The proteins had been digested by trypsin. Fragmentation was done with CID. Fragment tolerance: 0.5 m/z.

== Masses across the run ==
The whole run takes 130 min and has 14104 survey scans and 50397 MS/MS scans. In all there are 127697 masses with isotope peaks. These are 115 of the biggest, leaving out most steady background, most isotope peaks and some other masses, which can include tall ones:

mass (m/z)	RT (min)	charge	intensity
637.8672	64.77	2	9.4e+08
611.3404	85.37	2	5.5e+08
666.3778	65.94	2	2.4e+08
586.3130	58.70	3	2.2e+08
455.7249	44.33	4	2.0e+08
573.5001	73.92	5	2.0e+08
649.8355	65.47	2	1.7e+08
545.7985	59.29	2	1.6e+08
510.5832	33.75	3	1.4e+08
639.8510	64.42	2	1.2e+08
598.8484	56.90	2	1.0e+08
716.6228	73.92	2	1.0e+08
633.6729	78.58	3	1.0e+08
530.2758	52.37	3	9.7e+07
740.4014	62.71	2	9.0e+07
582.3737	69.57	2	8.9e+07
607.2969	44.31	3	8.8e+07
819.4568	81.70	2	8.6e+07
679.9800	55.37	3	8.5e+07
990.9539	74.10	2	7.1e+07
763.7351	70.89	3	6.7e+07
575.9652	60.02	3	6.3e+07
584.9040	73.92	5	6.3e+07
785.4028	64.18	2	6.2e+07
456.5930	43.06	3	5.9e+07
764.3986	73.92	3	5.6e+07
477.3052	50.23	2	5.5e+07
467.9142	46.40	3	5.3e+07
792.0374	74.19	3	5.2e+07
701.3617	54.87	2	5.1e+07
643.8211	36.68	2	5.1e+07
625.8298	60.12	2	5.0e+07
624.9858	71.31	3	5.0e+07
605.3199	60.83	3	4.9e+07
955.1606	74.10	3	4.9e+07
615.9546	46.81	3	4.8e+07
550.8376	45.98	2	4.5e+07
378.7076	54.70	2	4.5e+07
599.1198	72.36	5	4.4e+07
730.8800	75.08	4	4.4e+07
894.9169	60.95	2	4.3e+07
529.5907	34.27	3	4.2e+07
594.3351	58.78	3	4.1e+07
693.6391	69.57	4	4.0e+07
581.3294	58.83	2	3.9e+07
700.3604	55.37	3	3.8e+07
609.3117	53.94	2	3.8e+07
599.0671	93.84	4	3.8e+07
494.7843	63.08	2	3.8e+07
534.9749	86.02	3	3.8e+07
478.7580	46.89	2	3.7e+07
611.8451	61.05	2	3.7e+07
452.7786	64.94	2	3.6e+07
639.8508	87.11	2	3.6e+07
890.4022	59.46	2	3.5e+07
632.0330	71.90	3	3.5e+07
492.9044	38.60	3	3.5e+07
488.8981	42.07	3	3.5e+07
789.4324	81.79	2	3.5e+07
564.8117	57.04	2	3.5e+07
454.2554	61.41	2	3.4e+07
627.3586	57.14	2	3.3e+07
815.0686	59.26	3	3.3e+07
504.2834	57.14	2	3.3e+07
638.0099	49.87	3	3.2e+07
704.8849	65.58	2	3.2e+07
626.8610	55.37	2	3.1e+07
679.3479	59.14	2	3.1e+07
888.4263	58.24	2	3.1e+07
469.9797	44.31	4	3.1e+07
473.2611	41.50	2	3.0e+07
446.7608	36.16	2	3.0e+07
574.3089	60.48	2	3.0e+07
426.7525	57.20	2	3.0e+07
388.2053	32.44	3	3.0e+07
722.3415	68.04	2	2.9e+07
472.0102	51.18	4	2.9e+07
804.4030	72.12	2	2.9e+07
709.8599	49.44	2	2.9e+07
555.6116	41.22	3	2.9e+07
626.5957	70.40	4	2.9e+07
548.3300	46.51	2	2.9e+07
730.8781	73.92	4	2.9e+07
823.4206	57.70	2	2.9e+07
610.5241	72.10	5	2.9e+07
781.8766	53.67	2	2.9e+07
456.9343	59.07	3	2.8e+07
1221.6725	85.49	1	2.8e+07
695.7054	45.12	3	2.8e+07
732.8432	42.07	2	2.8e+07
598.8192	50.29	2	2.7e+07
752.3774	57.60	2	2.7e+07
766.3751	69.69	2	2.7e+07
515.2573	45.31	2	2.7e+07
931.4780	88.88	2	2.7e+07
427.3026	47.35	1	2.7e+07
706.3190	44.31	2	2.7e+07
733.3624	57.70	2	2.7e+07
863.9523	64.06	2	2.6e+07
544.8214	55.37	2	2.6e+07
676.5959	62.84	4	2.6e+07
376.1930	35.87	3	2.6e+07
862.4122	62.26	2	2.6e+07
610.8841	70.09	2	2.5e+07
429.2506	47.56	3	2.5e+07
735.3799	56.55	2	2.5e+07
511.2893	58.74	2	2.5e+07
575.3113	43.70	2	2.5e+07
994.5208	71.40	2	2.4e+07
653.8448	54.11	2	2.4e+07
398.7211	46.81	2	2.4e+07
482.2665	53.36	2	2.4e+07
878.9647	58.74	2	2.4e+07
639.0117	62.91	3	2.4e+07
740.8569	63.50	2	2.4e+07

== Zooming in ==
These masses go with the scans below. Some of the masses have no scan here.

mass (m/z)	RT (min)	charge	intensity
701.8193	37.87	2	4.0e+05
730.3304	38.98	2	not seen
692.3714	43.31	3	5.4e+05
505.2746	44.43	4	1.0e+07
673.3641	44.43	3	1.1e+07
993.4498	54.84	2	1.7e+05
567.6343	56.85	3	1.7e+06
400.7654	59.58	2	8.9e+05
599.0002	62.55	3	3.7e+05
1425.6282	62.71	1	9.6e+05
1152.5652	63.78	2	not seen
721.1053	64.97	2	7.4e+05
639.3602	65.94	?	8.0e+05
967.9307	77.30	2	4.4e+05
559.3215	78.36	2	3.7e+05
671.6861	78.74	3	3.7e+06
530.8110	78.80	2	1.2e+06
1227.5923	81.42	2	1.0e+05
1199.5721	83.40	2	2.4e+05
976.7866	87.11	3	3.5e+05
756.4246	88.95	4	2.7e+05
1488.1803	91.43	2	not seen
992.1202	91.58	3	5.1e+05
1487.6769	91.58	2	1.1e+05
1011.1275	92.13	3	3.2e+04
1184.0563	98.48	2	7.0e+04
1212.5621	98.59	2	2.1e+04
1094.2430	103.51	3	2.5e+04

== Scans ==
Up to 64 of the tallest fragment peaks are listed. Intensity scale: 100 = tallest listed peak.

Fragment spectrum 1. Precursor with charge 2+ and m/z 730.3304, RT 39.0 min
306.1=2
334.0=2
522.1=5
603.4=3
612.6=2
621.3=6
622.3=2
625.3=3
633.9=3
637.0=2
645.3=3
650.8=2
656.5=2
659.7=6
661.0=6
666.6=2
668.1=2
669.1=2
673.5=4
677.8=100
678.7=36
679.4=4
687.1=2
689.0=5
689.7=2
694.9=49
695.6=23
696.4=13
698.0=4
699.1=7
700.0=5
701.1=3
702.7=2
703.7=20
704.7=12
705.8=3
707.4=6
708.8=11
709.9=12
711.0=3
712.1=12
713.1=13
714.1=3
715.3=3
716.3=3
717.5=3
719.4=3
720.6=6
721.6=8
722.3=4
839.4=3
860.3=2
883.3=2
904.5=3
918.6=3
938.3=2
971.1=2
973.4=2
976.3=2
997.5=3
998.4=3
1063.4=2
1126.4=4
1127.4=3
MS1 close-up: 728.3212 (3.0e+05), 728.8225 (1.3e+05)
Sequence: (cam)-FEEGGYVVC(cam)NTK
Match confidence: weak, 40%
Marked peaks:
306.1=2 = a2
334.0=2 = b2
522.1=5 = y4
603.4=3 = none
612.6=2 = none
621.3=6 = y5
622.3=2 = y5+i
625.3=3 = none
633.9=3 = none
637.0=2 = none
645.3=3 = none
650.8=2 = none
656.5=2 = none
659.7=6 = none
661.0=6 = none
666.6=2 = none
668.1=2 = none
669.1=2 = none
673.5=4 = none
677.8=100 = none
678.7=36 = none
679.4=4 = none
687.1=2 = none
689.0=5 = none
689.7=2 = none
694.9=49 = none
695.6=23 = none
696.4=13 = none
698.0=4 = none
699.1=7 = none
700.0=5 = none
701.1=3 = none
702.7=2 = none
703.7=20 = none
704.7=12 = none
705.8=3 = none
707.4=6 = none
708.8=11 = none
709.9=12 = none
711.0=3 = none
712.1=12 = a6
713.1=13 = none
714.1=3 = none
715.3=3 = none
716.3=3 = none
717.5=3 = none
719.4=3 = none
720.6=6 = none
721.6=8 = none
722.3=4 = b6-H2O
839.4=3 = b7
860.3=2 = none
883.3=2 = y7
904.5=3 = none
918.6=3 = none
938.3=2 = b8
971.1=2 = none
973.4=2 = none
976.3=2 = none
997.5=3 = y9
998.4=3 = y9+i
1063.4=2 = none
1126.4=4 = y10
1127.4=3 = y10+i

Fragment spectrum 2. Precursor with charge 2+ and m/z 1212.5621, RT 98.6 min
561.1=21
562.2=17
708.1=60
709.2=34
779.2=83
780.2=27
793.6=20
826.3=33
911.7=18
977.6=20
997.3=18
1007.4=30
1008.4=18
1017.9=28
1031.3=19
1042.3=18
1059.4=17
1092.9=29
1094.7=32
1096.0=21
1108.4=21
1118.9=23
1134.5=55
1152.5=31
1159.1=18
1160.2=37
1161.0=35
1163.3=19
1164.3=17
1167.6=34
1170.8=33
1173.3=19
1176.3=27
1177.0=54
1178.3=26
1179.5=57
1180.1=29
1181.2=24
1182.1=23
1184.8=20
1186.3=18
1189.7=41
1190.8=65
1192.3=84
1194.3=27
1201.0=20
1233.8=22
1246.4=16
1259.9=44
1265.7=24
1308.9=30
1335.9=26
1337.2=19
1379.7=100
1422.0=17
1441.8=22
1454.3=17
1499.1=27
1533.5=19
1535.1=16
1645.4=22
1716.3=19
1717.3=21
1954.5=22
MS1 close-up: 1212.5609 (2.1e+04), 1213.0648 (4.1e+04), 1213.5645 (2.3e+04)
Sequence: no reliable match

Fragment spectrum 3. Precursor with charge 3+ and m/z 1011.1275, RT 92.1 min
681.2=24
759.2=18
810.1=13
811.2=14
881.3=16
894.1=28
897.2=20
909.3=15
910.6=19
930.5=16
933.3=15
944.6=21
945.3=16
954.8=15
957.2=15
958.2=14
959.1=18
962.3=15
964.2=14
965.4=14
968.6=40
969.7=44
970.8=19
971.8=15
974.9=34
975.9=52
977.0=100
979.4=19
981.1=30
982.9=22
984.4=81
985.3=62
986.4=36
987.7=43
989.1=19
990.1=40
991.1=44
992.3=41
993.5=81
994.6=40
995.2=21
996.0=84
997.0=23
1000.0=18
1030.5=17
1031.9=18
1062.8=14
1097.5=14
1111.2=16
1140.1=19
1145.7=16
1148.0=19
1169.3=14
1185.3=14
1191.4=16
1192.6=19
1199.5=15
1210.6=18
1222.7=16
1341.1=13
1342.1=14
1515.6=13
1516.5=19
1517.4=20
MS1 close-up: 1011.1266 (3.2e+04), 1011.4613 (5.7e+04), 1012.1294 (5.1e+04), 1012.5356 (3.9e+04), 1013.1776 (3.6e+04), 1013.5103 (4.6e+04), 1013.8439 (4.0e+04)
Sequence: unassigned

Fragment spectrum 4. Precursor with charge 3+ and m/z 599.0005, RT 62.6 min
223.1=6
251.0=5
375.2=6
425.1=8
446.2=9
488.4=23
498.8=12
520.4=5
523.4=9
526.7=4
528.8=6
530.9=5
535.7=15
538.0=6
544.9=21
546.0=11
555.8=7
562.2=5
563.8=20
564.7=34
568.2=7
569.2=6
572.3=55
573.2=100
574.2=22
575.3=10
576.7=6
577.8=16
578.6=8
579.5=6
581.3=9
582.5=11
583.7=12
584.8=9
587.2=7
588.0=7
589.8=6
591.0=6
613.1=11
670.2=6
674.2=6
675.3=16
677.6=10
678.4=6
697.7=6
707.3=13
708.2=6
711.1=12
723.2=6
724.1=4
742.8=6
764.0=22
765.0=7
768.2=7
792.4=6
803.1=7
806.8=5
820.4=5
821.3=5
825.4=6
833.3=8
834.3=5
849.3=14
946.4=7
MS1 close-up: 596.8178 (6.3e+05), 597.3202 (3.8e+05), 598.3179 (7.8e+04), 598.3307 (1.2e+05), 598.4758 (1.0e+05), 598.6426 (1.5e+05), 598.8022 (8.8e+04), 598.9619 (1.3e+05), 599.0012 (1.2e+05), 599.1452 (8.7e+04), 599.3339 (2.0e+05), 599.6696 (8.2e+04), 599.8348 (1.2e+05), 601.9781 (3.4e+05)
Sequence: KH(cam)PEVDVLINFASLR
Match confidence: very weak, 25%
Alternative assignments: (cam)-KHPEVDVLINFASLR, very weak, 25%; KHPEVD(cam)VLINFASLR, very weak, 10%; KHPE(cam)VDVLINFASLR, very weak, 10%
The peaks do not settle the modification site.
Marked peaks (first sequence):
223.1=6 = none
251.0=5 = none
375.2=6 = y3
425.1=8 = none
446.2=9 = y4
488.4=23 = b8^2
498.8=12 = none
520.4=5 = none
523.4=9 = none
526.7=4 = none
528.8=6 = none
530.9=5 = none
535.7=15 = none
538.0=6 = none
544.9=21 = b9^2
546.0=11 = none
555.8=7 = none
562.2=5 = none
563.8=20 = none
564.7=34 = none
568.2=7 = none
569.2=6 = none
572.3=55 = none
573.2=100 = none
574.2=22 = none
575.3=10 = none
576.7=6 = none
577.8=16 = none
578.6=8 = none
579.5=6 = none
581.3=9 = none
582.5=11 = none
583.7=12 = none
584.8=9 = none
587.2=7 = none
588.0=7 = none
589.8=6 = none
591.0=6 = none
613.1=11 = none
670.2=6 = none
674.2=6 = none
675.3=16 = b11^2
677.6=10 = none
678.4=6 = none
697.7=6 = none
707.3=13 = y6
708.2=6 = y6+i
711.1=12 = b12^2
723.2=6 = none
724.1=4 = none
742.8=6 = none
764.0=22 = none
765.0=7 = none
768.2=7 = none
792.4=6 = none
803.1=7 = none
806.8=5 = none
820.4=5 = y7
821.3=5 = none
825.4=6 = none
833.3=8 = none
834.3=5 = none
849.3=14 = none
946.4=7 = none

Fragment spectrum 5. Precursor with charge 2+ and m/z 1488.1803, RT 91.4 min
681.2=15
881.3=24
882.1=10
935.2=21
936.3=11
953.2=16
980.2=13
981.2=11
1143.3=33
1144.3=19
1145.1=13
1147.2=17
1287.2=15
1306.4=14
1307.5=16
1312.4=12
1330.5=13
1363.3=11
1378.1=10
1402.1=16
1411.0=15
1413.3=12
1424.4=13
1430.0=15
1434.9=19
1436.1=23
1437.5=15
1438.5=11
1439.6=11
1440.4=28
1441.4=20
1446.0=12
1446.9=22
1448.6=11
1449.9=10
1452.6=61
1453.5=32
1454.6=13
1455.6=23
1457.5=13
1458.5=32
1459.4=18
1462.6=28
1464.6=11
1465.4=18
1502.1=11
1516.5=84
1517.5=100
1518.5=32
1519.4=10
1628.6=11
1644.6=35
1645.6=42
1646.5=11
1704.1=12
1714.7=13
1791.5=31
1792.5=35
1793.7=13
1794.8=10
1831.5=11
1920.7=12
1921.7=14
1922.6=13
Sequence: TAC(cam)QEYTVTEFQPLYYVAESFNDAK selected as M+1
Match confidence: very strong, 98%
Marked peaks:
681.2=15 = y6
881.3=24 = y8
882.1=10 = y8+i
935.2=21 = b8-H2O
936.3=11 = none
953.2=16 = b8
980.2=13 = y9
981.2=11 = none
1143.3=33 = y10
1144.3=19 = y10+i
1145.1=13 = none
1147.2=17 = none
1287.2=15 = none
1306.4=14 = y11
1307.5=16 = none
1312.4=12 = b11-H2O
1330.5=13 = b11
1363.3=11 = none
1378.1=10 = none
1402.1=16 = none
1411.0=15 = none
1413.3=12 = none
1424.4=13 = none
1430.0=15 = none
1434.9=19 = none
1436.1=23 = none
1437.5=15 = none
1438.5=11 = none
1439.6=11 = none
1440.4=28 = b12-H2O
1441.4=20 = b12-H2O+i
1446.0=12 = none
1446.9=22 = none
1448.6=11 = none
1449.9=10 = none
1452.6=61 = none
1453.5=32 = none
1454.6=13 = none
1455.6=23 = none
1457.5=13 = none
1458.5=32 = b12
1459.4=18 = b12+i
1462.6=28 = none
1464.6=11 = none
1465.4=18 = none
1502.1=11 = none
1516.5=84 = y13
1517.5=100 = none
1518.5=32 = none
1519.4=10 = none
1628.6=11 = none
1644.6=35 = y14
1645.6=42 = y14+i
1646.5=11 = none
1704.1=12 = none
1714.7=13 = none
1791.5=31 = y15
1792.5=35 = y15+i
1793.7=13 = none
1794.8=10 = none
1831.5=11 = b15
1920.7=12 = y16
1921.7=14 = y16+i
1922.6=13 = none

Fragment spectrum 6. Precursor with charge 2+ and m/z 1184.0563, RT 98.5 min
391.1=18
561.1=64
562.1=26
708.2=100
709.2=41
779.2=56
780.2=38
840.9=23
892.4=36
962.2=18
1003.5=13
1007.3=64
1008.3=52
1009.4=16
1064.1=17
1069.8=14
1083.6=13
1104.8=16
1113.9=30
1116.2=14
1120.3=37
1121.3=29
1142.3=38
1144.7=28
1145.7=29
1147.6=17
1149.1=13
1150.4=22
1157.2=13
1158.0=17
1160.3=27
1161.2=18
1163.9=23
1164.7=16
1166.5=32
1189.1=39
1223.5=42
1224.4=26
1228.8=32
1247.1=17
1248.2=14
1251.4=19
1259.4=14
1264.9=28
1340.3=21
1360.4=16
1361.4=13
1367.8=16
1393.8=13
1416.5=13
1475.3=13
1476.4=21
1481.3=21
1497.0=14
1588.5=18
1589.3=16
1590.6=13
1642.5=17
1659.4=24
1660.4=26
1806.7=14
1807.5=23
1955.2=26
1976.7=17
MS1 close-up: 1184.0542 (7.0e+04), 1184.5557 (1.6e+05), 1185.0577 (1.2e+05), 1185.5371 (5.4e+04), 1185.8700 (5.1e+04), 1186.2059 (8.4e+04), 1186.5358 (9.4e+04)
Sequence: LDAITDEENDMLDLAFGLTDR
Match confidence: very strong, 99%
Marked peaks:
391.1=18 = y3
561.1=64 = y5
562.1=26 = y5+i
708.2=100 = y6
709.2=41 = y6+i
779.2=56 = y7
780.2=38 = none
840.9=23 = none
892.4=36 = y8
962.2=18 = none
1003.5=13 = none
1007.3=64 = y9
1008.3=52 = y9+i
1009.4=16 = none
1064.1=17 = none
1069.8=14 = y19^2
1083.6=13 = none
1104.8=16 = none
1113.9=30 = none
1116.2=14 = b10
1120.3=37 = y10
1121.3=29 = y10+i
1142.3=38 = none
1144.7=28 = none
1145.7=29 = none
1147.6=17 = none
1149.1=13 = none
1150.4=22 = none
1157.2=13 = none
1158.0=17 = none
1160.3=27 = none
1161.2=18 = none
1163.9=23 = none
1164.7=16 = none
1166.5=32 = none
1189.1=39 = none
1223.5=42 = none
1224.4=26 = none
1228.8=32 = none
1247.1=17 = b11
1248.2=14 = b11+i
1251.4=19 = y11
1259.4=14 = none
1264.9=28 = none
1340.3=21 = none
1360.4=16 = b12
1361.4=13 = b12+i
1367.8=16 = none
1393.8=13 = none
1416.5=13 = none
1475.3=13 = b13
1476.4=21 = none
1481.3=21 = none
1497.0=14 = none
1588.5=18 = b14
1589.3=16 = b14+i
1590.6=13 = none
1642.5=17 = b15-NH3
1659.4=24 = b15
1660.4=26 = b15+i
1806.7=14 = b16
1807.5=23 = none
1955.2=26 = none
1976.7=17 = b18

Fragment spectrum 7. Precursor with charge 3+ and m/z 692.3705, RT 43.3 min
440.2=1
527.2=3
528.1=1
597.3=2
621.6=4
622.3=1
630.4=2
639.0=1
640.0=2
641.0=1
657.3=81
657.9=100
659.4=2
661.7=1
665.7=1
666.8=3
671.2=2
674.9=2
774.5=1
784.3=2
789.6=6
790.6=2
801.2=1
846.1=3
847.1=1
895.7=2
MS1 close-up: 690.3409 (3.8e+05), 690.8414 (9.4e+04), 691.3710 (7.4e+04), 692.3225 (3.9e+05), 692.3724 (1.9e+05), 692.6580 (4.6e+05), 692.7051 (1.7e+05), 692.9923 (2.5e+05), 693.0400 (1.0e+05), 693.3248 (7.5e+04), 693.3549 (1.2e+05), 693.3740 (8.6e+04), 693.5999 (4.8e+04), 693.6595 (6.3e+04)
Sequence: VSVVLGGDH(cam)SLAVGSISGHAR
Match confidence: very weak, 30%
Alternative assignments: VSVVLGGD(cam)HSLAVGSISGHAR, very weak, 5%
The peaks do not settle the modification site.
Marked peaks (first sequence):
440.2=1 = none
527.2=3 = y5
528.1=1 = y5+i
597.3=2 = none
621.6=4 = none
622.3=1 = none
630.4=2 = none
639.0=1 = none
640.0=2 = none
641.0=1 = none
657.3=81 = none
657.9=100 = none
659.4=2 = y20^3
661.7=1 = none
665.7=1 = none
666.8=3 = none
671.2=2 = none
674.9=2 = none
774.5=1 = none
784.3=2 = y8
789.6=6 = y16^2
790.6=2 = none
801.2=1 = none
846.1=3 = y17^2
847.1=1 = none
895.7=2 = none

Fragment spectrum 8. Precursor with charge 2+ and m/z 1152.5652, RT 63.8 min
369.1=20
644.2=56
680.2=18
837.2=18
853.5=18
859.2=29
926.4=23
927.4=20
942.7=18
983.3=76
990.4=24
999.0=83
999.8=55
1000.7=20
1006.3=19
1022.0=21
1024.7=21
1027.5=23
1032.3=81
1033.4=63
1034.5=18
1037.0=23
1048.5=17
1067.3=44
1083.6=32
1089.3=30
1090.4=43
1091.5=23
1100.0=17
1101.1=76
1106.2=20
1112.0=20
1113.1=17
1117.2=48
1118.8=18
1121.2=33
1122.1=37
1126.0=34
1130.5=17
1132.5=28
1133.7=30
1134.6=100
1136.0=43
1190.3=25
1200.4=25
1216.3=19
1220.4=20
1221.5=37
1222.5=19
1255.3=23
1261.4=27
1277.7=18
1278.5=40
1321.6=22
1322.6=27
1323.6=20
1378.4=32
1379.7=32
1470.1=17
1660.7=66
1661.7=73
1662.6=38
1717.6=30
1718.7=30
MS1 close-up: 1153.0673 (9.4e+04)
Sequence: (cam)-AEEQEPELTSTPNFVVEVTK
Match confidence: very weak, 35%
Marked peaks:
369.1=20 = b3-H2O
644.2=56 = b5
680.2=18 = none
837.2=18 = none
853.5=18 = none
859.2=29 = none
926.4=23 = none
927.4=20 = none
942.7=18 = none
983.3=76 = b8
990.4=24 = none
999.0=83 = none
999.8=55 = none
1000.7=20 = none
1006.3=19 = none
1022.0=21 = none
1024.7=21 = none
1027.5=23 = none
1032.3=81 = y9
1033.4=63 = y9+i
1034.5=18 = none
1037.0=23 = none
1048.5=17 = none
1067.3=44 = b9-NH3
1083.6=32 = none
1089.3=30 = none
1090.4=43 = none
1091.5=23 = none
1100.0=17 = none
1101.1=76 = none
1106.2=20 = none
1112.0=20 = none
1113.1=17 = none
1117.2=48 = none
1118.8=18 = none
1121.2=33 = none
1122.1=37 = none
1126.0=34 = none
1130.5=17 = none
1132.5=28 = none
1133.7=30 = y10
1134.6=100 = none
1136.0=43 = none
1190.3=25 = none
1200.4=25 = none
1216.3=19 = none
1220.4=20 = y11
1221.5=37 = none
1222.5=19 = none
1255.3=23 = b11-NH3
1261.4=27 = none
1277.7=18 = none
1278.5=40 = none
1321.6=22 = y12
1322.6=27 = none
1323.6=20 = none
1378.4=32 = none
1379.7=32 = none
1470.1=17 = none
1660.7=66 = y15
1661.7=73 = y15+i
1662.6=38 = none
1717.6=30 = none
1718.7=30 = none

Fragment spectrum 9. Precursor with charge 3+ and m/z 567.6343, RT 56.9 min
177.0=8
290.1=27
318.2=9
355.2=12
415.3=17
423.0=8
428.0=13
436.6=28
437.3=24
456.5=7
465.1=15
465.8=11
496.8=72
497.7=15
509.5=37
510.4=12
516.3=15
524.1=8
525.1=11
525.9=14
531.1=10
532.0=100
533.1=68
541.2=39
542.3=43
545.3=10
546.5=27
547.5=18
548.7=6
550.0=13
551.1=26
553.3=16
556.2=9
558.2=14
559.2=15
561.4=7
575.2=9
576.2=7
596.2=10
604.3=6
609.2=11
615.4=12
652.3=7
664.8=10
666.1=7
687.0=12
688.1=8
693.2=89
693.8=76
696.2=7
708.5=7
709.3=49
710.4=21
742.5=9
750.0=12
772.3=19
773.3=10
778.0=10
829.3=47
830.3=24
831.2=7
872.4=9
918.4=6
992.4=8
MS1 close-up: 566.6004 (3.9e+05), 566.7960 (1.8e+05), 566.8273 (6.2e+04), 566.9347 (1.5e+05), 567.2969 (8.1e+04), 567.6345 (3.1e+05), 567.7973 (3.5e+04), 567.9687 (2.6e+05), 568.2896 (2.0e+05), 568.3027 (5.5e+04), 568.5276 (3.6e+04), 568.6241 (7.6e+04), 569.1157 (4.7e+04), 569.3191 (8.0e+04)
Sequence: (cam)-KPLEALYGYDYLAK
Match confidence: weak, 45%
Alternative assignments: KPLE(cam)ALYGYDYLAK, very weak, 10%; K(cam)PLEALYGYDYLAK, very weak, 10%
The peaks do not settle the modification site.
Marked peaks (first sequence):
177.0=8 = none
290.1=27 = none
318.2=9 = none
355.2=12 = b6^2
415.3=17 = y7^2
423.0=8 = none
428.0=13 = none
436.6=28 = b7^2
437.3=24 = none
456.5=7 = none
465.1=15 = b8^2
465.8=11 = none
496.8=72 = y8^2
497.7=15 = none
509.5=37 = none
510.4=12 = none
516.3=15 = none
524.1=8 = none
525.1=11 = b4
525.9=14 = none
531.1=10 = none
532.0=100 = none
533.1=68 = none
541.2=39 = none
542.3=43 = none
545.3=10 = none
546.5=27 = none
547.5=18 = none
548.7=6 = none
550.0=13 = none
551.1=26 = none
553.3=16 = y9^2
556.2=9 = none
558.2=14 = none
559.2=15 = none
561.4=7 = none
575.2=9 = none
576.2=7 = none
596.2=10 = b5
604.3=6 = b10^2
609.2=11 = y5
615.4=12 = none
652.3=7 = none
664.8=10 = none
666.1=7 = none
687.0=12 = none
688.1=8 = none
693.2=89 = none
693.8=76 = none
696.2=7 = none
708.5=7 = none
709.3=49 = b6
710.4=21 = b6+i
742.5=9 = b12^2
750.0=12 = none
772.3=19 = y6
773.3=10 = y6+i
778.0=10 = b13^2
829.3=47 = y7
830.3=24 = y7+i
831.2=7 = none
872.4=9 = b7
918.4=6 = none
992.4=8 = y8

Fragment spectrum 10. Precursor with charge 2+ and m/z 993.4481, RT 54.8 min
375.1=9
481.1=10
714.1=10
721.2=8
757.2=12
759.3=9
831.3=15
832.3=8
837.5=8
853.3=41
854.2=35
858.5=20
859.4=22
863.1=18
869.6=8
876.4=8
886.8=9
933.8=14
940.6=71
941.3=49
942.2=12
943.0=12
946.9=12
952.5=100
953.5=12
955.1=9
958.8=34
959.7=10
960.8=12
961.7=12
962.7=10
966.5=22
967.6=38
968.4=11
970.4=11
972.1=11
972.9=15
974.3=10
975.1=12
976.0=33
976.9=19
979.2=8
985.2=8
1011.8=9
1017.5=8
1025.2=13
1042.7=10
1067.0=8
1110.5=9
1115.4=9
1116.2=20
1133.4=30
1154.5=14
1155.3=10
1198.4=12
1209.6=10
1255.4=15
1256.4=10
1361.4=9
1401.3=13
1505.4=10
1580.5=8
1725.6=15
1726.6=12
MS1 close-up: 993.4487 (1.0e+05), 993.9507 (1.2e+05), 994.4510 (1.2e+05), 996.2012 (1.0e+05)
Sequence: TC(cam)LLNETGDEPFQYK(cam)N
Match confidence: very weak, 35%
Marked peaks:
375.1=9 = b3
481.1=10 = y3
714.1=10 = b6-NH3
721.2=8 = none
757.2=12 = none
759.3=9 = none
831.3=15 = none
832.3=8 = none
837.5=8 = none
853.3=41 = y6
854.2=35 = none
858.5=20 = none
859.4=22 = none
863.1=18 = y14^2
869.6=8 = none
876.4=8 = none
886.8=9 = none
933.8=14 = none
940.6=71 = none
941.3=49 = none
942.2=12 = none
943.0=12 = none
946.9=12 = none
952.5=100 = none
953.5=12 = none
955.1=9 = none
958.8=34 = none
959.7=10 = none
960.8=12 = none
961.7=12 = none
962.7=10 = none
966.5=22 = none
967.6=38 = none
968.4=11 = none
970.4=11 = none
972.1=11 = none
972.9=15 = none
974.3=10 = none
975.1=12 = none
976.0=33 = none
976.9=19 = none
979.2=8 = none
985.2=8 = prec-NH3^2
1011.8=9 = none
1017.5=8 = none
1025.2=13 = none
1042.7=10 = none
1067.0=8 = none
1110.5=9 = none
1115.4=9 = b10-H2O
1116.2=20 = b10-NH3
1133.4=30 = b10
1154.5=14 = y9
1155.3=10 = y9+i
1198.4=12 = none
1209.6=10 = none
1255.4=15 = y10
1256.4=10 = y10+i
1361.4=9 = none
1401.3=13 = none
1505.4=10 = b13
1580.5=8 = none
1725.6=15 = none
1726.6=12 = none

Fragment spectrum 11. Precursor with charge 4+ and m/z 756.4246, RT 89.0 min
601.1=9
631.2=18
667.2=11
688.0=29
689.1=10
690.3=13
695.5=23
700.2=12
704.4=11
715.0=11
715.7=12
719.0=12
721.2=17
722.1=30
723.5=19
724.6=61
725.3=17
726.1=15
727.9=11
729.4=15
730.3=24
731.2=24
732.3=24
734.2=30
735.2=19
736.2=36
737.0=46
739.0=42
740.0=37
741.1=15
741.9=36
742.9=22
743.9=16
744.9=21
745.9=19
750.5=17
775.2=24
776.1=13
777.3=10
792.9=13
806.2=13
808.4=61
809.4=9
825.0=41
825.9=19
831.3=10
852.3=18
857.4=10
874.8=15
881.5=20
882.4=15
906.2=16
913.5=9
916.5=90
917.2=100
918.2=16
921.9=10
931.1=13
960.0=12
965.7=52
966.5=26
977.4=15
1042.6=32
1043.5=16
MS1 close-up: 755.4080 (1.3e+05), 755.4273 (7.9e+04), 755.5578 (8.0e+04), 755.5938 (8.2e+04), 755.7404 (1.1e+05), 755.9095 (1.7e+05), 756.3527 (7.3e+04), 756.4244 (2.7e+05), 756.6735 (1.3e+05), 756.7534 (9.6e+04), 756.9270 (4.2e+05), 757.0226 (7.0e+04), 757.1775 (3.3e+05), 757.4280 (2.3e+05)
Sequence: KFPLDPLITHVLPFEK(cam)INEAFDLLR
Match confidence: very weak, 30%
Alternative assignments: KFPLDPLITHVLPFE(cam)KINEAFDLLR, very weak, 30%; KFPLDPLITHVLPFEKINE(cam)AFDLLR, very weak, 10%
The peaks do not settle the modification site.
Marked peaks (first sequence):
601.1=9 = none
631.2=18 = none
667.2=11 = none
688.0=29 = b12^2
689.1=10 = none
690.3=13 = none
695.5=23 = none
700.2=12 = none
704.4=11 = none
715.0=11 = none
715.7=12 = none
719.0=12 = none
721.2=17 = none
722.1=30 = none
723.5=19 = none
724.6=61 = none
725.3=17 = none
726.1=15 = none
727.9=11 = none
729.4=15 = none
730.3=24 = none
731.2=24 = none
732.3=24 = none
734.2=30 = none
735.2=19 = none
736.2=36 = none
737.0=46 = none
739.0=42 = none
740.0=37 = none
741.1=15 = none
741.9=36 = none
742.9=22 = none
743.9=16 = none
744.9=21 = none
745.9=19 = none
750.5=17 = none
775.2=24 = none
776.1=13 = none
777.3=10 = none
792.9=13 = none
806.2=13 = none
808.4=61 = y20^3
809.4=9 = none
825.0=41 = y13^2
825.9=19 = none
831.3=10 = none
852.3=18 = none
857.4=10 = none
874.8=15 = none
881.5=20 = y14^2
882.4=15 = none
906.2=16 = none
913.5=9 = none
916.5=90 = none
917.2=100 = none
918.2=16 = none
921.9=10 = none
931.1=13 = y15^2
960.0=12 = none
965.7=52 = y24^3
966.5=26 = none
977.4=15 = y8
1042.6=32 = none
1043.5=16 = none

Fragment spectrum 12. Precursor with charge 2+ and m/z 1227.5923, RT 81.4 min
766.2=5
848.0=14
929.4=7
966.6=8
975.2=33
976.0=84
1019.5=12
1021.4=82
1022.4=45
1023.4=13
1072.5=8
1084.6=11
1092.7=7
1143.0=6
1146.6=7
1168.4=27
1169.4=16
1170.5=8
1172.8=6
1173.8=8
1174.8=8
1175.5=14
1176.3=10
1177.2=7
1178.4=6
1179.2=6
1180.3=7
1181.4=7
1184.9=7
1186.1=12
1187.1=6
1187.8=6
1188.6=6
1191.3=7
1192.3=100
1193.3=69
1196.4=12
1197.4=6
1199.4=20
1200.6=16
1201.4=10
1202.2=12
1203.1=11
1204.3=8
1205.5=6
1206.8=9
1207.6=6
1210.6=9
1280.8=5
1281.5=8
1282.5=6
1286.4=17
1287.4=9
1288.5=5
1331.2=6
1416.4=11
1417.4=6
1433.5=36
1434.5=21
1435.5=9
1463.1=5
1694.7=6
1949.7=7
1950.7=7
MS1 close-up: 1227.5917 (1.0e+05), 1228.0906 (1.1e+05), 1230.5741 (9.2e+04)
Sequence: (cam)-VNFSPPGDTSNLFPGTWYLER
Match confidence: weak, 40%
Marked peaks:
766.2=5 = y5
848.0=14 = none
929.4=7 = none
966.6=8 = y17-H2O^2
975.2=33 = none
976.0=84 = y17^2
1019.5=12 = none
1021.4=82 = y8
1022.4=45 = y8+i
1023.4=13 = none
1072.5=8 = none
1084.6=11 = none
1092.7=7 = none
1143.0=6 = none
1146.6=7 = none
1168.4=27 = y9
1169.4=16 = y9+i
1170.5=8 = none
1172.8=6 = none
1173.8=8 = none
1174.8=8 = none
1175.5=14 = none
1176.3=10 = none
1177.2=7 = none
1178.4=6 = none
1179.2=6 = none
1180.3=7 = none
1181.4=7 = none
1184.9=7 = none
1186.1=12 = none
1187.1=6 = none
1187.8=6 = none
1188.6=6 = none
1191.3=7 = none
1192.3=100 = none
1193.3=69 = none
1196.4=12 = none
1197.4=6 = none
1199.4=20 = none
1200.6=16 = none
1201.4=10 = none
1202.2=12 = none
1203.1=11 = none
1204.3=8 = none
1205.5=6 = none
1206.8=9 = none
1207.6=6 = none
1210.6=9 = none
1280.8=5 = none
1281.5=8 = y10
1282.5=6 = y10+i
1286.4=17 = b12
1287.4=9 = b12+i
1288.5=5 = none
1331.2=6 = none
1416.4=11 = b13-NH3
1417.4=6 = b13-NH3+i
1433.5=36 = b13
1434.5=21 = b13+i
1435.5=9 = none
1463.1=5 = none
1694.7=6 = none
1949.7=7 = y17
1950.7=7 = y17+i

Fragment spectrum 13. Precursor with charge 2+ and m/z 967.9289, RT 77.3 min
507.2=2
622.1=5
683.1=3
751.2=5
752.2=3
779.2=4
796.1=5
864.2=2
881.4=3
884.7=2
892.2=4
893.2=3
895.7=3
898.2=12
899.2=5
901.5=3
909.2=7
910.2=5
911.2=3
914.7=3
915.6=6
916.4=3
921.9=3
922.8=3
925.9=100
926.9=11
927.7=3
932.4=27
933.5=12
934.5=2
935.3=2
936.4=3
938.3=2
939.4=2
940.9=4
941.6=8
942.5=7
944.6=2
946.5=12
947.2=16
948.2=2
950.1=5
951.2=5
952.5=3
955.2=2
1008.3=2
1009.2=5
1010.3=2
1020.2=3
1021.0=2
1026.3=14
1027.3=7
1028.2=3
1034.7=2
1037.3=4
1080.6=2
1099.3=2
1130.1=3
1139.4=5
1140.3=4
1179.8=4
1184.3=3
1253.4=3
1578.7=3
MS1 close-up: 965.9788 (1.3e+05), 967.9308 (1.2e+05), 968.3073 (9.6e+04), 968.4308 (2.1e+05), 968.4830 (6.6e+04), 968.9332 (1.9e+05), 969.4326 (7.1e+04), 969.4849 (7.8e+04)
Sequence: (cam)-YGMNC(cam)LIQFEDFANR
Match confidence: moderate, 70%
Marked peaks:
507.2=2 = y4
622.1=5 = y5
683.1=3 = b5
751.2=5 = y6
752.2=3 = y6+i
779.2=4 = b6-NH3
796.1=5 = b6
864.2=2 = none
881.4=3 = none
884.7=2 = none
892.2=4 = b7-NH3
893.2=3 = none
895.7=3 = none
898.2=12 = y7
899.2=5 = y7+i
901.5=3 = none
909.2=7 = b7
910.2=5 = b7+i
911.2=3 = none
914.7=3 = none
915.6=6 = none
916.4=3 = none
921.9=3 = none
922.8=3 = none
925.9=100 = none
926.9=11 = none
927.7=3 = none
932.4=27 = none
933.5=12 = none
934.5=2 = none
935.3=2 = none
936.4=3 = none
938.3=2 = none
939.4=2 = none
940.9=4 = none
941.6=8 = none
942.5=7 = none
944.6=2 = none
946.5=12 = none
947.2=16 = none
948.2=2 = none
950.1=5 = none
951.2=5 = none
952.5=3 = none
955.2=2 = none
1008.3=2 = y8-H2O
1009.2=5 = none
1010.3=2 = none
1020.2=3 = b8-NH3
1021.0=2 = none
1026.3=14 = y8
1027.3=7 = y8+i
1028.2=3 = none
1034.7=2 = none
1037.3=4 = b8
1080.6=2 = none
1099.3=2 = none
1130.1=3 = none
1139.4=5 = y9
1140.3=4 = y9+i
1179.8=4 = none
1184.3=3 = b9
1253.4=3 = none
1578.7=3 = none

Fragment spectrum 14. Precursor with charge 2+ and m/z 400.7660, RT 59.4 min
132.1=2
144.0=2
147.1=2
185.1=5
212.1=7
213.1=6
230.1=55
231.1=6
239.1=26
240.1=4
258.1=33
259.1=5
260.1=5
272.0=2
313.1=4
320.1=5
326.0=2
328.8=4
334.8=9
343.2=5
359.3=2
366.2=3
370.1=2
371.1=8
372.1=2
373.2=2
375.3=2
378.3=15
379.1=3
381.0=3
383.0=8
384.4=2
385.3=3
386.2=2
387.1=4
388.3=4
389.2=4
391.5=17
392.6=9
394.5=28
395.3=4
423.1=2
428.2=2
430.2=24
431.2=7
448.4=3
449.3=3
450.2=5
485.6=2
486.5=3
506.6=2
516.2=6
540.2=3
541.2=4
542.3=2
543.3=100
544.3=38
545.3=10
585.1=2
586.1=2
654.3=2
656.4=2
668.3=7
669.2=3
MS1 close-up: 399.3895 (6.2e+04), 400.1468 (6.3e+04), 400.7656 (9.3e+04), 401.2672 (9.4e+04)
Sequence: (cam)-SILGLLK
Match confidence: very weak, 10%
Alternative assignments: (cam)-SLLGLIK, very weak, 10%; (cam)-SLLGLLK, very weak, 10%; (cam)-SILGILK, very weak, 10%
These differ only by I and L, which have the same mass.
Marked peaks (first sequence):
132.1=2 = none
144.0=2 = none
147.1=2 = none
185.1=5 = none
212.1=7 = none
213.1=6 = none
230.1=55 = a2
231.1=6 = none
239.1=26 = none
240.1=4 = none
258.1=33 = b2
259.1=5 = none
260.1=5 = y2
272.0=2 = none
313.1=4 = none
320.1=5 = none
326.0=2 = none
328.8=4 = none
334.8=9 = none
343.2=5 = a3
359.3=2 = none
366.2=3 = none
370.1=2 = none
371.1=8 = b3
372.1=2 = b3+i
373.2=2 = y3
375.3=2 = none
378.3=15 = none
379.1=3 = none
381.0=3 = none
383.0=8 = none
384.4=2 = none
385.3=3 = none
386.2=2 = none
387.1=4 = none
388.3=4 = none
389.2=4 = none
391.5=17 = prec-H2O^2
392.6=9 = none
394.5=28 = none
395.3=4 = none
423.1=2 = none
428.2=2 = b4
430.2=24 = y4
431.2=7 = y4+i
448.4=3 = none
449.3=3 = none
450.2=5 = none
485.6=2 = none
486.5=3 = none
506.6=2 = none
516.2=6 = none
540.2=3 = none
541.2=4 = b5
542.3=2 = b5+i
543.3=100 = y5
544.3=38 = y5+i
545.3=10 = none
585.1=2 = none
586.1=2 = none
654.3=2 = none
656.4=2 = none
668.3=7 = none
669.2=3 = none

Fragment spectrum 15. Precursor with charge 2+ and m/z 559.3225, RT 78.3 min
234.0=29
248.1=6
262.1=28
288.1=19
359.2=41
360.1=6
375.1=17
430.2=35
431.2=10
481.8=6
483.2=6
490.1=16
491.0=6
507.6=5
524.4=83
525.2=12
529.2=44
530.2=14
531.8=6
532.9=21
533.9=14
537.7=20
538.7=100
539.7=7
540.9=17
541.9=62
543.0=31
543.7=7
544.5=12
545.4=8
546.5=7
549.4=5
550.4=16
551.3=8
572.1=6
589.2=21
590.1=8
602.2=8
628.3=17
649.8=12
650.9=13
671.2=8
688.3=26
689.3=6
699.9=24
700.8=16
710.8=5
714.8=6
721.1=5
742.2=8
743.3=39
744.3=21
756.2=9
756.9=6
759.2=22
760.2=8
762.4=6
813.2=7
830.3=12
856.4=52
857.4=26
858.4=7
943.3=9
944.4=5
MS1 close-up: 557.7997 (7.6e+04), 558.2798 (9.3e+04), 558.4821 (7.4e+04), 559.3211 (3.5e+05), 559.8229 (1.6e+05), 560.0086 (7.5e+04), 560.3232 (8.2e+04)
Sequence: (cam)-GFLDVVAALR
Match confidence: weak, 60%
Marked peaks:
234.0=29 = a2
248.1=6 = none
262.1=28 = b2
288.1=19 = y2
359.2=41 = y3
360.1=6 = y3+i
375.1=17 = b3
430.2=35 = y4
431.2=10 = y4+i
481.8=6 = none
483.2=6 = none
490.1=16 = b4
491.0=6 = b4+i
507.6=5 = none
524.4=83 = none
525.2=12 = none
529.2=44 = y5
530.2=14 = y5+i
531.8=6 = none
532.9=21 = none
533.9=14 = none
537.7=20 = none
538.7=100 = none
539.7=7 = none
540.9=17 = none
541.9=62 = none
543.0=31 = none
543.7=7 = none
544.5=12 = none
545.4=8 = none
546.5=7 = none
549.4=5 = none
550.4=16 = prec-H2O^2
551.3=8 = none
572.1=6 = none
589.2=21 = b5
590.1=8 = b5+i
602.2=8 = none
628.3=17 = y6
649.8=12 = none
650.9=13 = none
671.2=8 = none
688.3=26 = b6
689.3=6 = b6+i
699.9=24 = none
700.8=16 = none
710.8=5 = none
714.8=6 = none
721.1=5 = none
742.2=8 = none
743.3=39 = y7
744.3=21 = y7+i
756.2=9 = none
756.9=6 = none
759.2=22 = b7
760.2=8 = b7+i
762.4=6 = none
813.2=7 = none
830.3=12 = b8
856.4=52 = y8
857.4=26 = y8+i
858.4=7 = none
943.3=9 = b9
944.4=5 = b9+i

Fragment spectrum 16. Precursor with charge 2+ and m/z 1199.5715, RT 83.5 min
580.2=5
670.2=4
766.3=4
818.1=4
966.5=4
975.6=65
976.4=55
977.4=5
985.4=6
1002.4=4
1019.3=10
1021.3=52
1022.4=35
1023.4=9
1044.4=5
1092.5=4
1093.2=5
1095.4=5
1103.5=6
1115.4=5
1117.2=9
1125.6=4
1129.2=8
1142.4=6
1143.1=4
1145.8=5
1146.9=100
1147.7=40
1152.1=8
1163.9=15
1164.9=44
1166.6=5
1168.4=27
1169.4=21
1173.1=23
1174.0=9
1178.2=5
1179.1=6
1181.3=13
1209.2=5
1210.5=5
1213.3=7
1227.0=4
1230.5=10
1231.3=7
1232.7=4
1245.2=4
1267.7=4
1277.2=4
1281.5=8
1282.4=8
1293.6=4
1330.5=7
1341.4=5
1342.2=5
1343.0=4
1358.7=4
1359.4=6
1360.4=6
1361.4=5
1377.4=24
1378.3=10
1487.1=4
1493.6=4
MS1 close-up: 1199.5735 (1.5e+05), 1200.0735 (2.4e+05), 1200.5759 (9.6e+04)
Sequence: VN(deam)FSPPGDTSNLFPGTWYLER
Match confidence: weak, 45%
Alternative assignments: VNFSPPGDTSN(deam)LFPGTWYLER, weak, 40%
The peaks do not settle the modification site.
Marked peaks (first sequence):
580.2=5 = y4
670.2=4 = none
766.3=4 = y5
818.1=4 = none
966.5=4 = none
975.6=65 = y17^2
976.4=55 = none
977.4=5 = none
985.4=6 = b10-H2O
1002.4=4 = none
1019.3=10 = y18^2
1021.3=52 = y8
1022.4=35 = y8+i
1023.4=9 = none
1044.4=5 = none
1092.5=4 = none
1093.2=5 = none
1095.4=5 = none
1103.5=6 = none
1115.4=5 = none
1117.2=9 = b11
1125.6=4 = none
1129.2=8 = none
1142.4=6 = none
1143.1=4 = none
1145.8=5 = none
1146.9=100 = none
1147.7=40 = none
1152.1=8 = none
1163.9=15 = none
1164.9=44 = none
1166.6=5 = none
1168.4=27 = y9
1169.4=21 = y9+i
1173.1=23 = none
1174.0=9 = none
1178.2=5 = none
1179.1=6 = none
1181.3=13 = none
1209.2=5 = none
1210.5=5 = none
1213.3=7 = none
1227.0=4 = none
1230.5=10 = b12
1231.3=7 = b12+i
1232.7=4 = none
1245.2=4 = none
1267.7=4 = none
1277.2=4 = none
1281.5=8 = y10
1282.4=8 = y10+i
1293.6=4 = none
1330.5=7 = none
1341.4=5 = none
1342.2=5 = none
1343.0=4 = none
1358.7=4 = none
1359.4=6 = b13-H2O
1360.4=6 = none
1361.4=5 = none
1377.4=24 = b13
1378.3=10 = b13+i
1487.1=4 = none
1493.6=4 = none

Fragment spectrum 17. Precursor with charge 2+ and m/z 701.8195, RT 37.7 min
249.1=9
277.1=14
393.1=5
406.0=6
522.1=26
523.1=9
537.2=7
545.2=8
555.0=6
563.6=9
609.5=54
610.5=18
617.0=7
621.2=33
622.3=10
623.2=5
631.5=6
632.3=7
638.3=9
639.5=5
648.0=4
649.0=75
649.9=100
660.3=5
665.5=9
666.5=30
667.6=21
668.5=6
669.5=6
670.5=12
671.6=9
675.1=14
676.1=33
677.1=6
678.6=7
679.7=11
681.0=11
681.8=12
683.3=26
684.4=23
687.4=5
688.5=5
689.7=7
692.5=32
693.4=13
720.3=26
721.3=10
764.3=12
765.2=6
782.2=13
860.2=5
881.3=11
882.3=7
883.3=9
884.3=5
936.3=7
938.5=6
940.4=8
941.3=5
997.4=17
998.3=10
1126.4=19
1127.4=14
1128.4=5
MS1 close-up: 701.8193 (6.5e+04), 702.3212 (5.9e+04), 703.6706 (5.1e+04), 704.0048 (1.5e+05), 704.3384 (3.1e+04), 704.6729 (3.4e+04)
Sequence: FEEGGYVVC(cam)NTK
Match confidence: very strong, 99%
Marked peaks:
249.1=9 = a2
277.1=14 = b2
393.1=5 = none
406.0=6 = b3
522.1=26 = y4
523.1=9 = y4+i
537.2=7 = none
545.2=8 = none
555.0=6 = none
563.6=9 = y10^2
609.5=54 = none
610.5=18 = none
617.0=7 = none
621.2=33 = y5
622.3=10 = y5+i
623.2=5 = none
631.5=6 = none
632.3=7 = none
638.3=9 = none
639.5=5 = none
648.0=4 = none
649.0=75 = none
649.9=100 = none
660.3=5 = none
665.5=9 = none
666.5=30 = none
667.6=21 = none
668.5=6 = none
669.5=6 = none
670.5=12 = none
671.6=9 = none
675.1=14 = none
676.1=33 = none
677.1=6 = none
678.6=7 = none
679.7=11 = none
681.0=11 = none
681.8=12 = none
683.3=26 = b6
684.4=23 = none
687.4=5 = none
688.5=5 = none
689.7=7 = none
692.5=32 = prec-H2O^2
693.4=13 = none
720.3=26 = y6
721.3=10 = y6+i
764.3=12 = b7-H2O
765.2=6 = none
782.2=13 = b7
860.2=5 = none
881.3=11 = b8
882.3=7 = b8+i
883.3=9 = y7
884.3=5 = y7+i
936.3=7 = none
938.5=6 = none
940.4=8 = y8
941.3=5 = y8+i
997.4=17 = y9
998.3=10 = y9+i
1126.4=19 = y10
1127.4=14 = y10+i
1128.4=5 = none

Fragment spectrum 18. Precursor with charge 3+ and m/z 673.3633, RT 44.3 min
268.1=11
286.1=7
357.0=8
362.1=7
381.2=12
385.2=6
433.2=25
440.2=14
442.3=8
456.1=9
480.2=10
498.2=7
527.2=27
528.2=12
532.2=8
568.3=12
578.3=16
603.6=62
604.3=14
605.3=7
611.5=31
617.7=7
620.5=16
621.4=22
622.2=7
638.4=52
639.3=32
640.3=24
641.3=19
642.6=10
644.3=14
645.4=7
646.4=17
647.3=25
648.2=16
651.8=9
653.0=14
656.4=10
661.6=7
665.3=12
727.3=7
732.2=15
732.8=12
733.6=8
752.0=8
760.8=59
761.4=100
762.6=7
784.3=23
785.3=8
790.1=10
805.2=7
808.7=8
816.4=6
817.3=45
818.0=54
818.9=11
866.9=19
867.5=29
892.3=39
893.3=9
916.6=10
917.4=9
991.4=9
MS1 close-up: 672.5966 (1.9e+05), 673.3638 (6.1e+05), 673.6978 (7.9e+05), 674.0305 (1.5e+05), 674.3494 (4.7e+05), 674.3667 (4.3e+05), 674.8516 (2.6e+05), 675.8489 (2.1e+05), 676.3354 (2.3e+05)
Sequence: VSVVLGGDHSLAVGSISGHAR
Match confidence: very strong, 99%
Marked peaks:
268.1=11 = b3-H2O
286.1=7 = b3
357.0=8 = none
362.1=7 = none
381.2=12 = none
385.2=6 = b4
433.2=25 = none
440.2=14 = y4
442.3=8 = y9^2
456.1=9 = none
480.2=10 = b5-H2O
498.2=7 = b5
527.2=27 = y5
528.2=12 = y5+i
532.2=8 = none
568.3=12 = b12^2
578.3=16 = none
603.6=62 = none
604.3=14 = none
605.3=7 = none
611.5=31 = y19^3
617.7=7 = b13^2
620.5=16 = none
621.4=22 = none
622.2=7 = none
638.4=52 = none
639.3=32 = none
640.3=24 = none
641.3=19 = none
642.6=10 = none
644.3=14 = none
645.4=7 = none
646.4=17 = y13^2 or b14^2
647.3=25 = none
648.2=16 = none
651.8=9 = none
653.0=14 = none
656.4=10 = none
661.6=7 = none
665.3=12 = none
727.3=7 = none
732.2=15 = y15^2
732.8=12 = none
733.6=8 = none
752.0=8 = none
760.8=59 = y16^2
761.4=100 = none
762.6=7 = none
784.3=23 = y8
785.3=8 = y8+i
790.1=10 = b17^2
805.2=7 = none
808.7=8 = none
816.4=6 = none
817.3=45 = y17^2
818.0=54 = none
818.9=11 = none
866.9=19 = y18^2
867.5=29 = none
892.3=39 = none
893.3=9 = none
916.6=10 = y19^2
917.4=9 = none
991.4=9 = none

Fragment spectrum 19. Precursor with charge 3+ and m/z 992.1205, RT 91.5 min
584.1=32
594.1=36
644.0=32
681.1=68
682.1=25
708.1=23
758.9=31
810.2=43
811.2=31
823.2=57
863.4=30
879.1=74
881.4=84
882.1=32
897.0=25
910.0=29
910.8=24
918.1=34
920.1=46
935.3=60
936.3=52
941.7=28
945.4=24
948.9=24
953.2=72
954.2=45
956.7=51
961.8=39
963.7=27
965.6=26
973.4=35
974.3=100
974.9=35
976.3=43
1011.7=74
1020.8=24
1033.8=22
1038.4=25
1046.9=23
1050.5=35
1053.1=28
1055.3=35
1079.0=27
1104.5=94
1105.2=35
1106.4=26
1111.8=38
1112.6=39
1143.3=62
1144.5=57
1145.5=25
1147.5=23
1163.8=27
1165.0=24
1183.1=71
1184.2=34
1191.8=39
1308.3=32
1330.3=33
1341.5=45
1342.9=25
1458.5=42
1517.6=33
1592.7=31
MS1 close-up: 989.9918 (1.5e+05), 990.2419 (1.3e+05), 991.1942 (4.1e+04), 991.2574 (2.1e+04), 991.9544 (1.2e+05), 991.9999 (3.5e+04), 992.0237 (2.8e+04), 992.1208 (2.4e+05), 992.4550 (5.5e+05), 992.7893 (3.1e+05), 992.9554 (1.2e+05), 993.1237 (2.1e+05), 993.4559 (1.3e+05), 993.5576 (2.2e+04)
Sequence: TAC(cam)QEYTVTEFQPLYYVAESFNDAK
Match confidence: strong, 90%
Marked peaks:
584.1=32 = none
594.1=36 = y5
644.0=32 = none
681.1=68 = y6
682.1=25 = y6+i
708.1=23 = none
758.9=31 = y13^2
810.2=43 = y7
811.2=31 = none
823.2=57 = y14^2
863.4=30 = none
879.1=74 = none
881.4=84 = y8
882.1=32 = none
897.0=25 = none
910.0=29 = none
910.8=24 = none
918.1=34 = none
920.1=46 = none
935.3=60 = b8-H2O
936.3=52 = none
941.7=28 = none
945.4=24 = none
948.9=24 = none
953.2=72 = b8
954.2=45 = b8+i
956.7=51 = none
961.8=39 = none
963.7=27 = none
965.6=26 = none
973.4=35 = none
974.3=100 = none
974.9=35 = none
976.3=43 = none
1011.7=74 = y17^2
1020.8=24 = none
1033.8=22 = none
1038.4=25 = b17-H2O^2
1046.9=23 = none
1050.5=35 = none
1053.1=28 = none
1055.3=35 = none
1079.0=27 = none
1104.5=94 = none
1105.2=35 = none
1106.4=26 = none
1111.8=38 = y19^2
1112.6=39 = none
1143.3=62 = y10
1144.5=57 = y10+i
1145.5=25 = none
1147.5=23 = b19^2
1163.8=27 = none
1165.0=24 = none
1183.1=71 = none
1184.2=34 = none
1191.8=39 = none
1308.3=32 = none
1330.3=33 = b11
1341.5=45 = none
1342.9=25 = none
1458.5=42 = b12
1517.6=33 = none
1592.7=31 = none

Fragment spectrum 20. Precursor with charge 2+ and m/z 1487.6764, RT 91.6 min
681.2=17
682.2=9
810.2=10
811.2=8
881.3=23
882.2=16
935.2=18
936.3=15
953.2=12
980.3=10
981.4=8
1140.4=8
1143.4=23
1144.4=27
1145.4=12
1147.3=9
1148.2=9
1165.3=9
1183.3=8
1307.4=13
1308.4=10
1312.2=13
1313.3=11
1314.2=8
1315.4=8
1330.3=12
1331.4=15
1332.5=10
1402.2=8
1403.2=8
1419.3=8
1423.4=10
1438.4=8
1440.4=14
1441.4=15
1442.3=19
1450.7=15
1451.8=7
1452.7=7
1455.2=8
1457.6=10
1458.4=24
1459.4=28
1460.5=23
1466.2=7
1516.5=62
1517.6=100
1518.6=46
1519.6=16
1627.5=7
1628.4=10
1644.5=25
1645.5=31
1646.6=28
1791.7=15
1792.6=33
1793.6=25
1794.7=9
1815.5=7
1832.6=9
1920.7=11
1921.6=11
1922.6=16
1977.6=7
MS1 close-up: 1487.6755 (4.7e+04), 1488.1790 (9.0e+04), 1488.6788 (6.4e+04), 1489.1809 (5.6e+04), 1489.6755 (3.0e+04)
Same neutral mass as scan 19, in a different charge state and at about the same time. Shared peaks include scan 19's b8, b11, b12, y6, y7, y8 and y10.
Sequence: TAC(cam)QEYTVTEFQPLYYVAESFNDAK
Match confidence: strong, 90%
Marked peaks:
681.2=17 = y6
682.2=9 = y6+i
810.2=10 = y7
811.2=8 = none
881.3=23 = y8
882.2=16 = y8+i
935.2=18 = b8-H2O
936.3=15 = none
953.2=12 = b8
980.3=10 = y9
981.4=8 = y9+i
1140.4=8 = none
1143.4=23 = y10
1144.4=27 = none
1145.4=12 = none
1147.3=9 = none
1148.2=9 = none
1165.3=9 = b10-H2O
1183.3=8 = b10
1307.4=13 = none
1308.4=10 = none
1312.2=13 = none
1313.3=11 = none
1314.2=8 = none
1315.4=8 = none
1330.3=12 = b11
1331.4=15 = none
1332.5=10 = none
1402.2=8 = none
1403.2=8 = none
1419.3=8 = none
1423.4=10 = none
1438.4=8 = none
1440.4=14 = b12-H2O
1441.4=15 = b12-NH3
1442.3=19 = none
1450.7=15 = none
1451.8=7 = none
1452.7=7 = none
1455.2=8 = none
1457.6=10 = none
1458.4=24 = b12
1459.4=28 = none
1460.5=23 = none
1466.2=7 = none
1516.5=62 = y13
1517.6=100 = none
1518.6=46 = none
1519.6=16 = none
1627.5=7 = y14-NH3
1628.4=10 = none
1644.5=25 = none
1645.5=31 = none
1646.6=28 = none
1791.7=15 = y15
1792.6=33 = none
1793.6=25 = none
1794.7=9 = none
1815.5=7 = none
1832.6=9 = none
1920.7=11 = y16
1921.6=11 = y16+i
1922.6=16 = none
1977.6=7 = b16-NH3

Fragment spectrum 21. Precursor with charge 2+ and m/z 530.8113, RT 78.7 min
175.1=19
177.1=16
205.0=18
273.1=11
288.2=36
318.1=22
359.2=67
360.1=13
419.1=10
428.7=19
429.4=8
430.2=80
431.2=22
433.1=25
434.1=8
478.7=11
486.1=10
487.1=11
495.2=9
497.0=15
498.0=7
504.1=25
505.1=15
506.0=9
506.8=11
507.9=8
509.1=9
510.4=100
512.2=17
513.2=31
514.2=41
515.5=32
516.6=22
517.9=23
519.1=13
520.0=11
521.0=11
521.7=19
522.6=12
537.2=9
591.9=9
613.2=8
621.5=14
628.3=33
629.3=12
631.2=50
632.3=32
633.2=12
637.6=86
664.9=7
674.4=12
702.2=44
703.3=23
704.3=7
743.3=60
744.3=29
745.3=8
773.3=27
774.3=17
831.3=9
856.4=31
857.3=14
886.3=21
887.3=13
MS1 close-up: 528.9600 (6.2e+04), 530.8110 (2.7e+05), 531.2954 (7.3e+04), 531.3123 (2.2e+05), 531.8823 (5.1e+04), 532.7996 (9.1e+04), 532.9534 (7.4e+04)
Sequence: GFLDVVAALR
Match confidence: very strong, 99%
Marked peaks:
175.1=19 = y1
177.1=16 = none
205.0=18 = b2
273.1=11 = none
288.2=36 = y2
318.1=22 = b3
359.2=67 = y3
360.1=13 = y3+i
419.1=10 = none
428.7=19 = y8^2
429.4=8 = none
430.2=80 = y4
431.2=22 = y4+i
433.1=25 = b4
434.1=8 = b4+i
478.7=11 = none
486.1=10 = none
487.1=11 = none
495.2=9 = none
497.0=15 = none
498.0=7 = none
504.1=25 = none
505.1=15 = none
506.0=9 = none
506.8=11 = none
507.9=8 = none
509.1=9 = none
510.4=100 = none
512.2=17 = y5-NH3
513.2=31 = none
514.2=41 = none
515.5=32 = none
516.6=22 = none
517.9=23 = none
519.1=13 = none
520.0=11 = none
521.0=11 = none
521.7=19 = prec-H2O^2
522.6=12 = none
537.2=9 = none
591.9=9 = none
613.2=8 = b6-H2O
621.5=14 = none
628.3=33 = y6
629.3=12 = y6+i
631.2=50 = b6
632.3=32 = none
633.2=12 = none
637.6=86 = none
664.9=7 = none
674.4=12 = none
702.2=44 = b7
703.3=23 = b7+i
704.3=7 = none
743.3=60 = y7
744.3=29 = y7+i
745.3=8 = none
773.3=27 = b8
774.3=17 = b8+i
831.3=9 = none
856.4=31 = y8
857.3=14 = y8+i
886.3=21 = b9
887.3=13 = b9+i

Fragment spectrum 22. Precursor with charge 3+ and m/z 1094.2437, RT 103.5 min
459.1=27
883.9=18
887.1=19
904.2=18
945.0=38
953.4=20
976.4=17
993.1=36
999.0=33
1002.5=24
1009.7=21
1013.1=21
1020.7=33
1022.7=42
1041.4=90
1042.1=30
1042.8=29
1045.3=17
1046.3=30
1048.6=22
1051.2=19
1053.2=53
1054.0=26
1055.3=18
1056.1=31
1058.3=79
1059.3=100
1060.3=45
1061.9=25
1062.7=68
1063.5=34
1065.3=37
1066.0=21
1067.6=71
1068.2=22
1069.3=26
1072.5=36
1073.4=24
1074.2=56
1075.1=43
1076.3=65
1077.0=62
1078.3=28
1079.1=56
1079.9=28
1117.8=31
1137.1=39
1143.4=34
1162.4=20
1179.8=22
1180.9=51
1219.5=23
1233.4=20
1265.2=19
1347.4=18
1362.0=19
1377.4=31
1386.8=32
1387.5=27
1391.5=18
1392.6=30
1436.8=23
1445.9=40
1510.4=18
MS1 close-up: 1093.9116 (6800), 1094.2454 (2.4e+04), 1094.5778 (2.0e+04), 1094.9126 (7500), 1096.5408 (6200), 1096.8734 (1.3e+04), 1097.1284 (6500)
Sequence: unidentified

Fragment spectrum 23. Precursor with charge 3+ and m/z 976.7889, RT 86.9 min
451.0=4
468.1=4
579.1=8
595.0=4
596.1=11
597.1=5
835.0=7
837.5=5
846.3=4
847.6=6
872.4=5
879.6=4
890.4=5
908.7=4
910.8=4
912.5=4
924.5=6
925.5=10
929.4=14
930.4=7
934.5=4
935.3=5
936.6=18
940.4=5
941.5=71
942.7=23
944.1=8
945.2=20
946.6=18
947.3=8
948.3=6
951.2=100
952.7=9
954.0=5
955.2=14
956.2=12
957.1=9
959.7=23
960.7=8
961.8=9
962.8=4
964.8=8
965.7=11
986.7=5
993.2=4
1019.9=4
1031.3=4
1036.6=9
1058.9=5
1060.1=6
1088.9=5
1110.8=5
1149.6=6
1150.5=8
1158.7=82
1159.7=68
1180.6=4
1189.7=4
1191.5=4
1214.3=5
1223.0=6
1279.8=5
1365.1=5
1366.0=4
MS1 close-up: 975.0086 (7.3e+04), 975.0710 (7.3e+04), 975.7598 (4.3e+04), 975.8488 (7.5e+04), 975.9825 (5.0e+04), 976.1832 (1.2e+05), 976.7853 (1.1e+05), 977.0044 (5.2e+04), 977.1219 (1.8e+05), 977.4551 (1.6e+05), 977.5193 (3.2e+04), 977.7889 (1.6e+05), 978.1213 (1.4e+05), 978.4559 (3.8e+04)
Sequence: none found

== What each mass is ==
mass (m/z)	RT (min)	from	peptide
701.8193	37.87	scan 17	FEEGGYVVC(cam)NTK
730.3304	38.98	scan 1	(cam)-FEEGGYVVC(cam)NTK (only a guess)
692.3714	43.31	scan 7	VSVVLGGDH(cam)SLAVGSISGHAR (only a guess)
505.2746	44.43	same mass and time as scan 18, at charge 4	VSVVLGGDHSLAVGSISGHAR
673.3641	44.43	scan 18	VSVVLGGDHSLAVGSISGHAR
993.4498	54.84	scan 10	TC(cam)LLNETGDEPFQYK(cam)N (only a guess)
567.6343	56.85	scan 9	(cam)-KPLEALYGYDYLAK (only a guess)
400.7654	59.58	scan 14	(cam)-SILGLLK (only a guess)
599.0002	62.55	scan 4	KH(cam)PEVDVLINFASLR (only a guess)
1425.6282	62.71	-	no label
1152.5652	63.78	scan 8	(cam)-AEEQEPELTSTPNFVVEVTK (only a guess)
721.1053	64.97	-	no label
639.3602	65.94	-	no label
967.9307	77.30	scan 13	(cam)-YGMNC(cam)LIQFEDFANR (uncertain)
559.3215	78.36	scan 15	(cam)-GFLDVVAALR (uncertain)
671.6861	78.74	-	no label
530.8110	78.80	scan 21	GFLDVVAALR
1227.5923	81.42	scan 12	(cam)-VNFSPPGDTSNLFPGTWYLER (only a guess)
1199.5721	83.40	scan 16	VN(deam)FSPPGDTSNLFPGTWYLER (site uncertain)
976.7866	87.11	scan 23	no label
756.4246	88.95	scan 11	KFPLDPLITHVLPFEK(cam)INEAFDLLR (only a guess)
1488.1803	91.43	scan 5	TAC(cam)QEYTVTEFQPLYYVAESFNDAK selected as M+1
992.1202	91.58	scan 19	TAC(cam)QEYTVTEFQPLYYVAESFNDAK
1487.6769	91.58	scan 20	TAC(cam)QEYTVTEFQPLYYVAESFNDAK
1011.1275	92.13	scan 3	no label
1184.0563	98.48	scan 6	LDAITDEENDMLDLAFGLTDR
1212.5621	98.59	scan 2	no label
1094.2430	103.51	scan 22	no label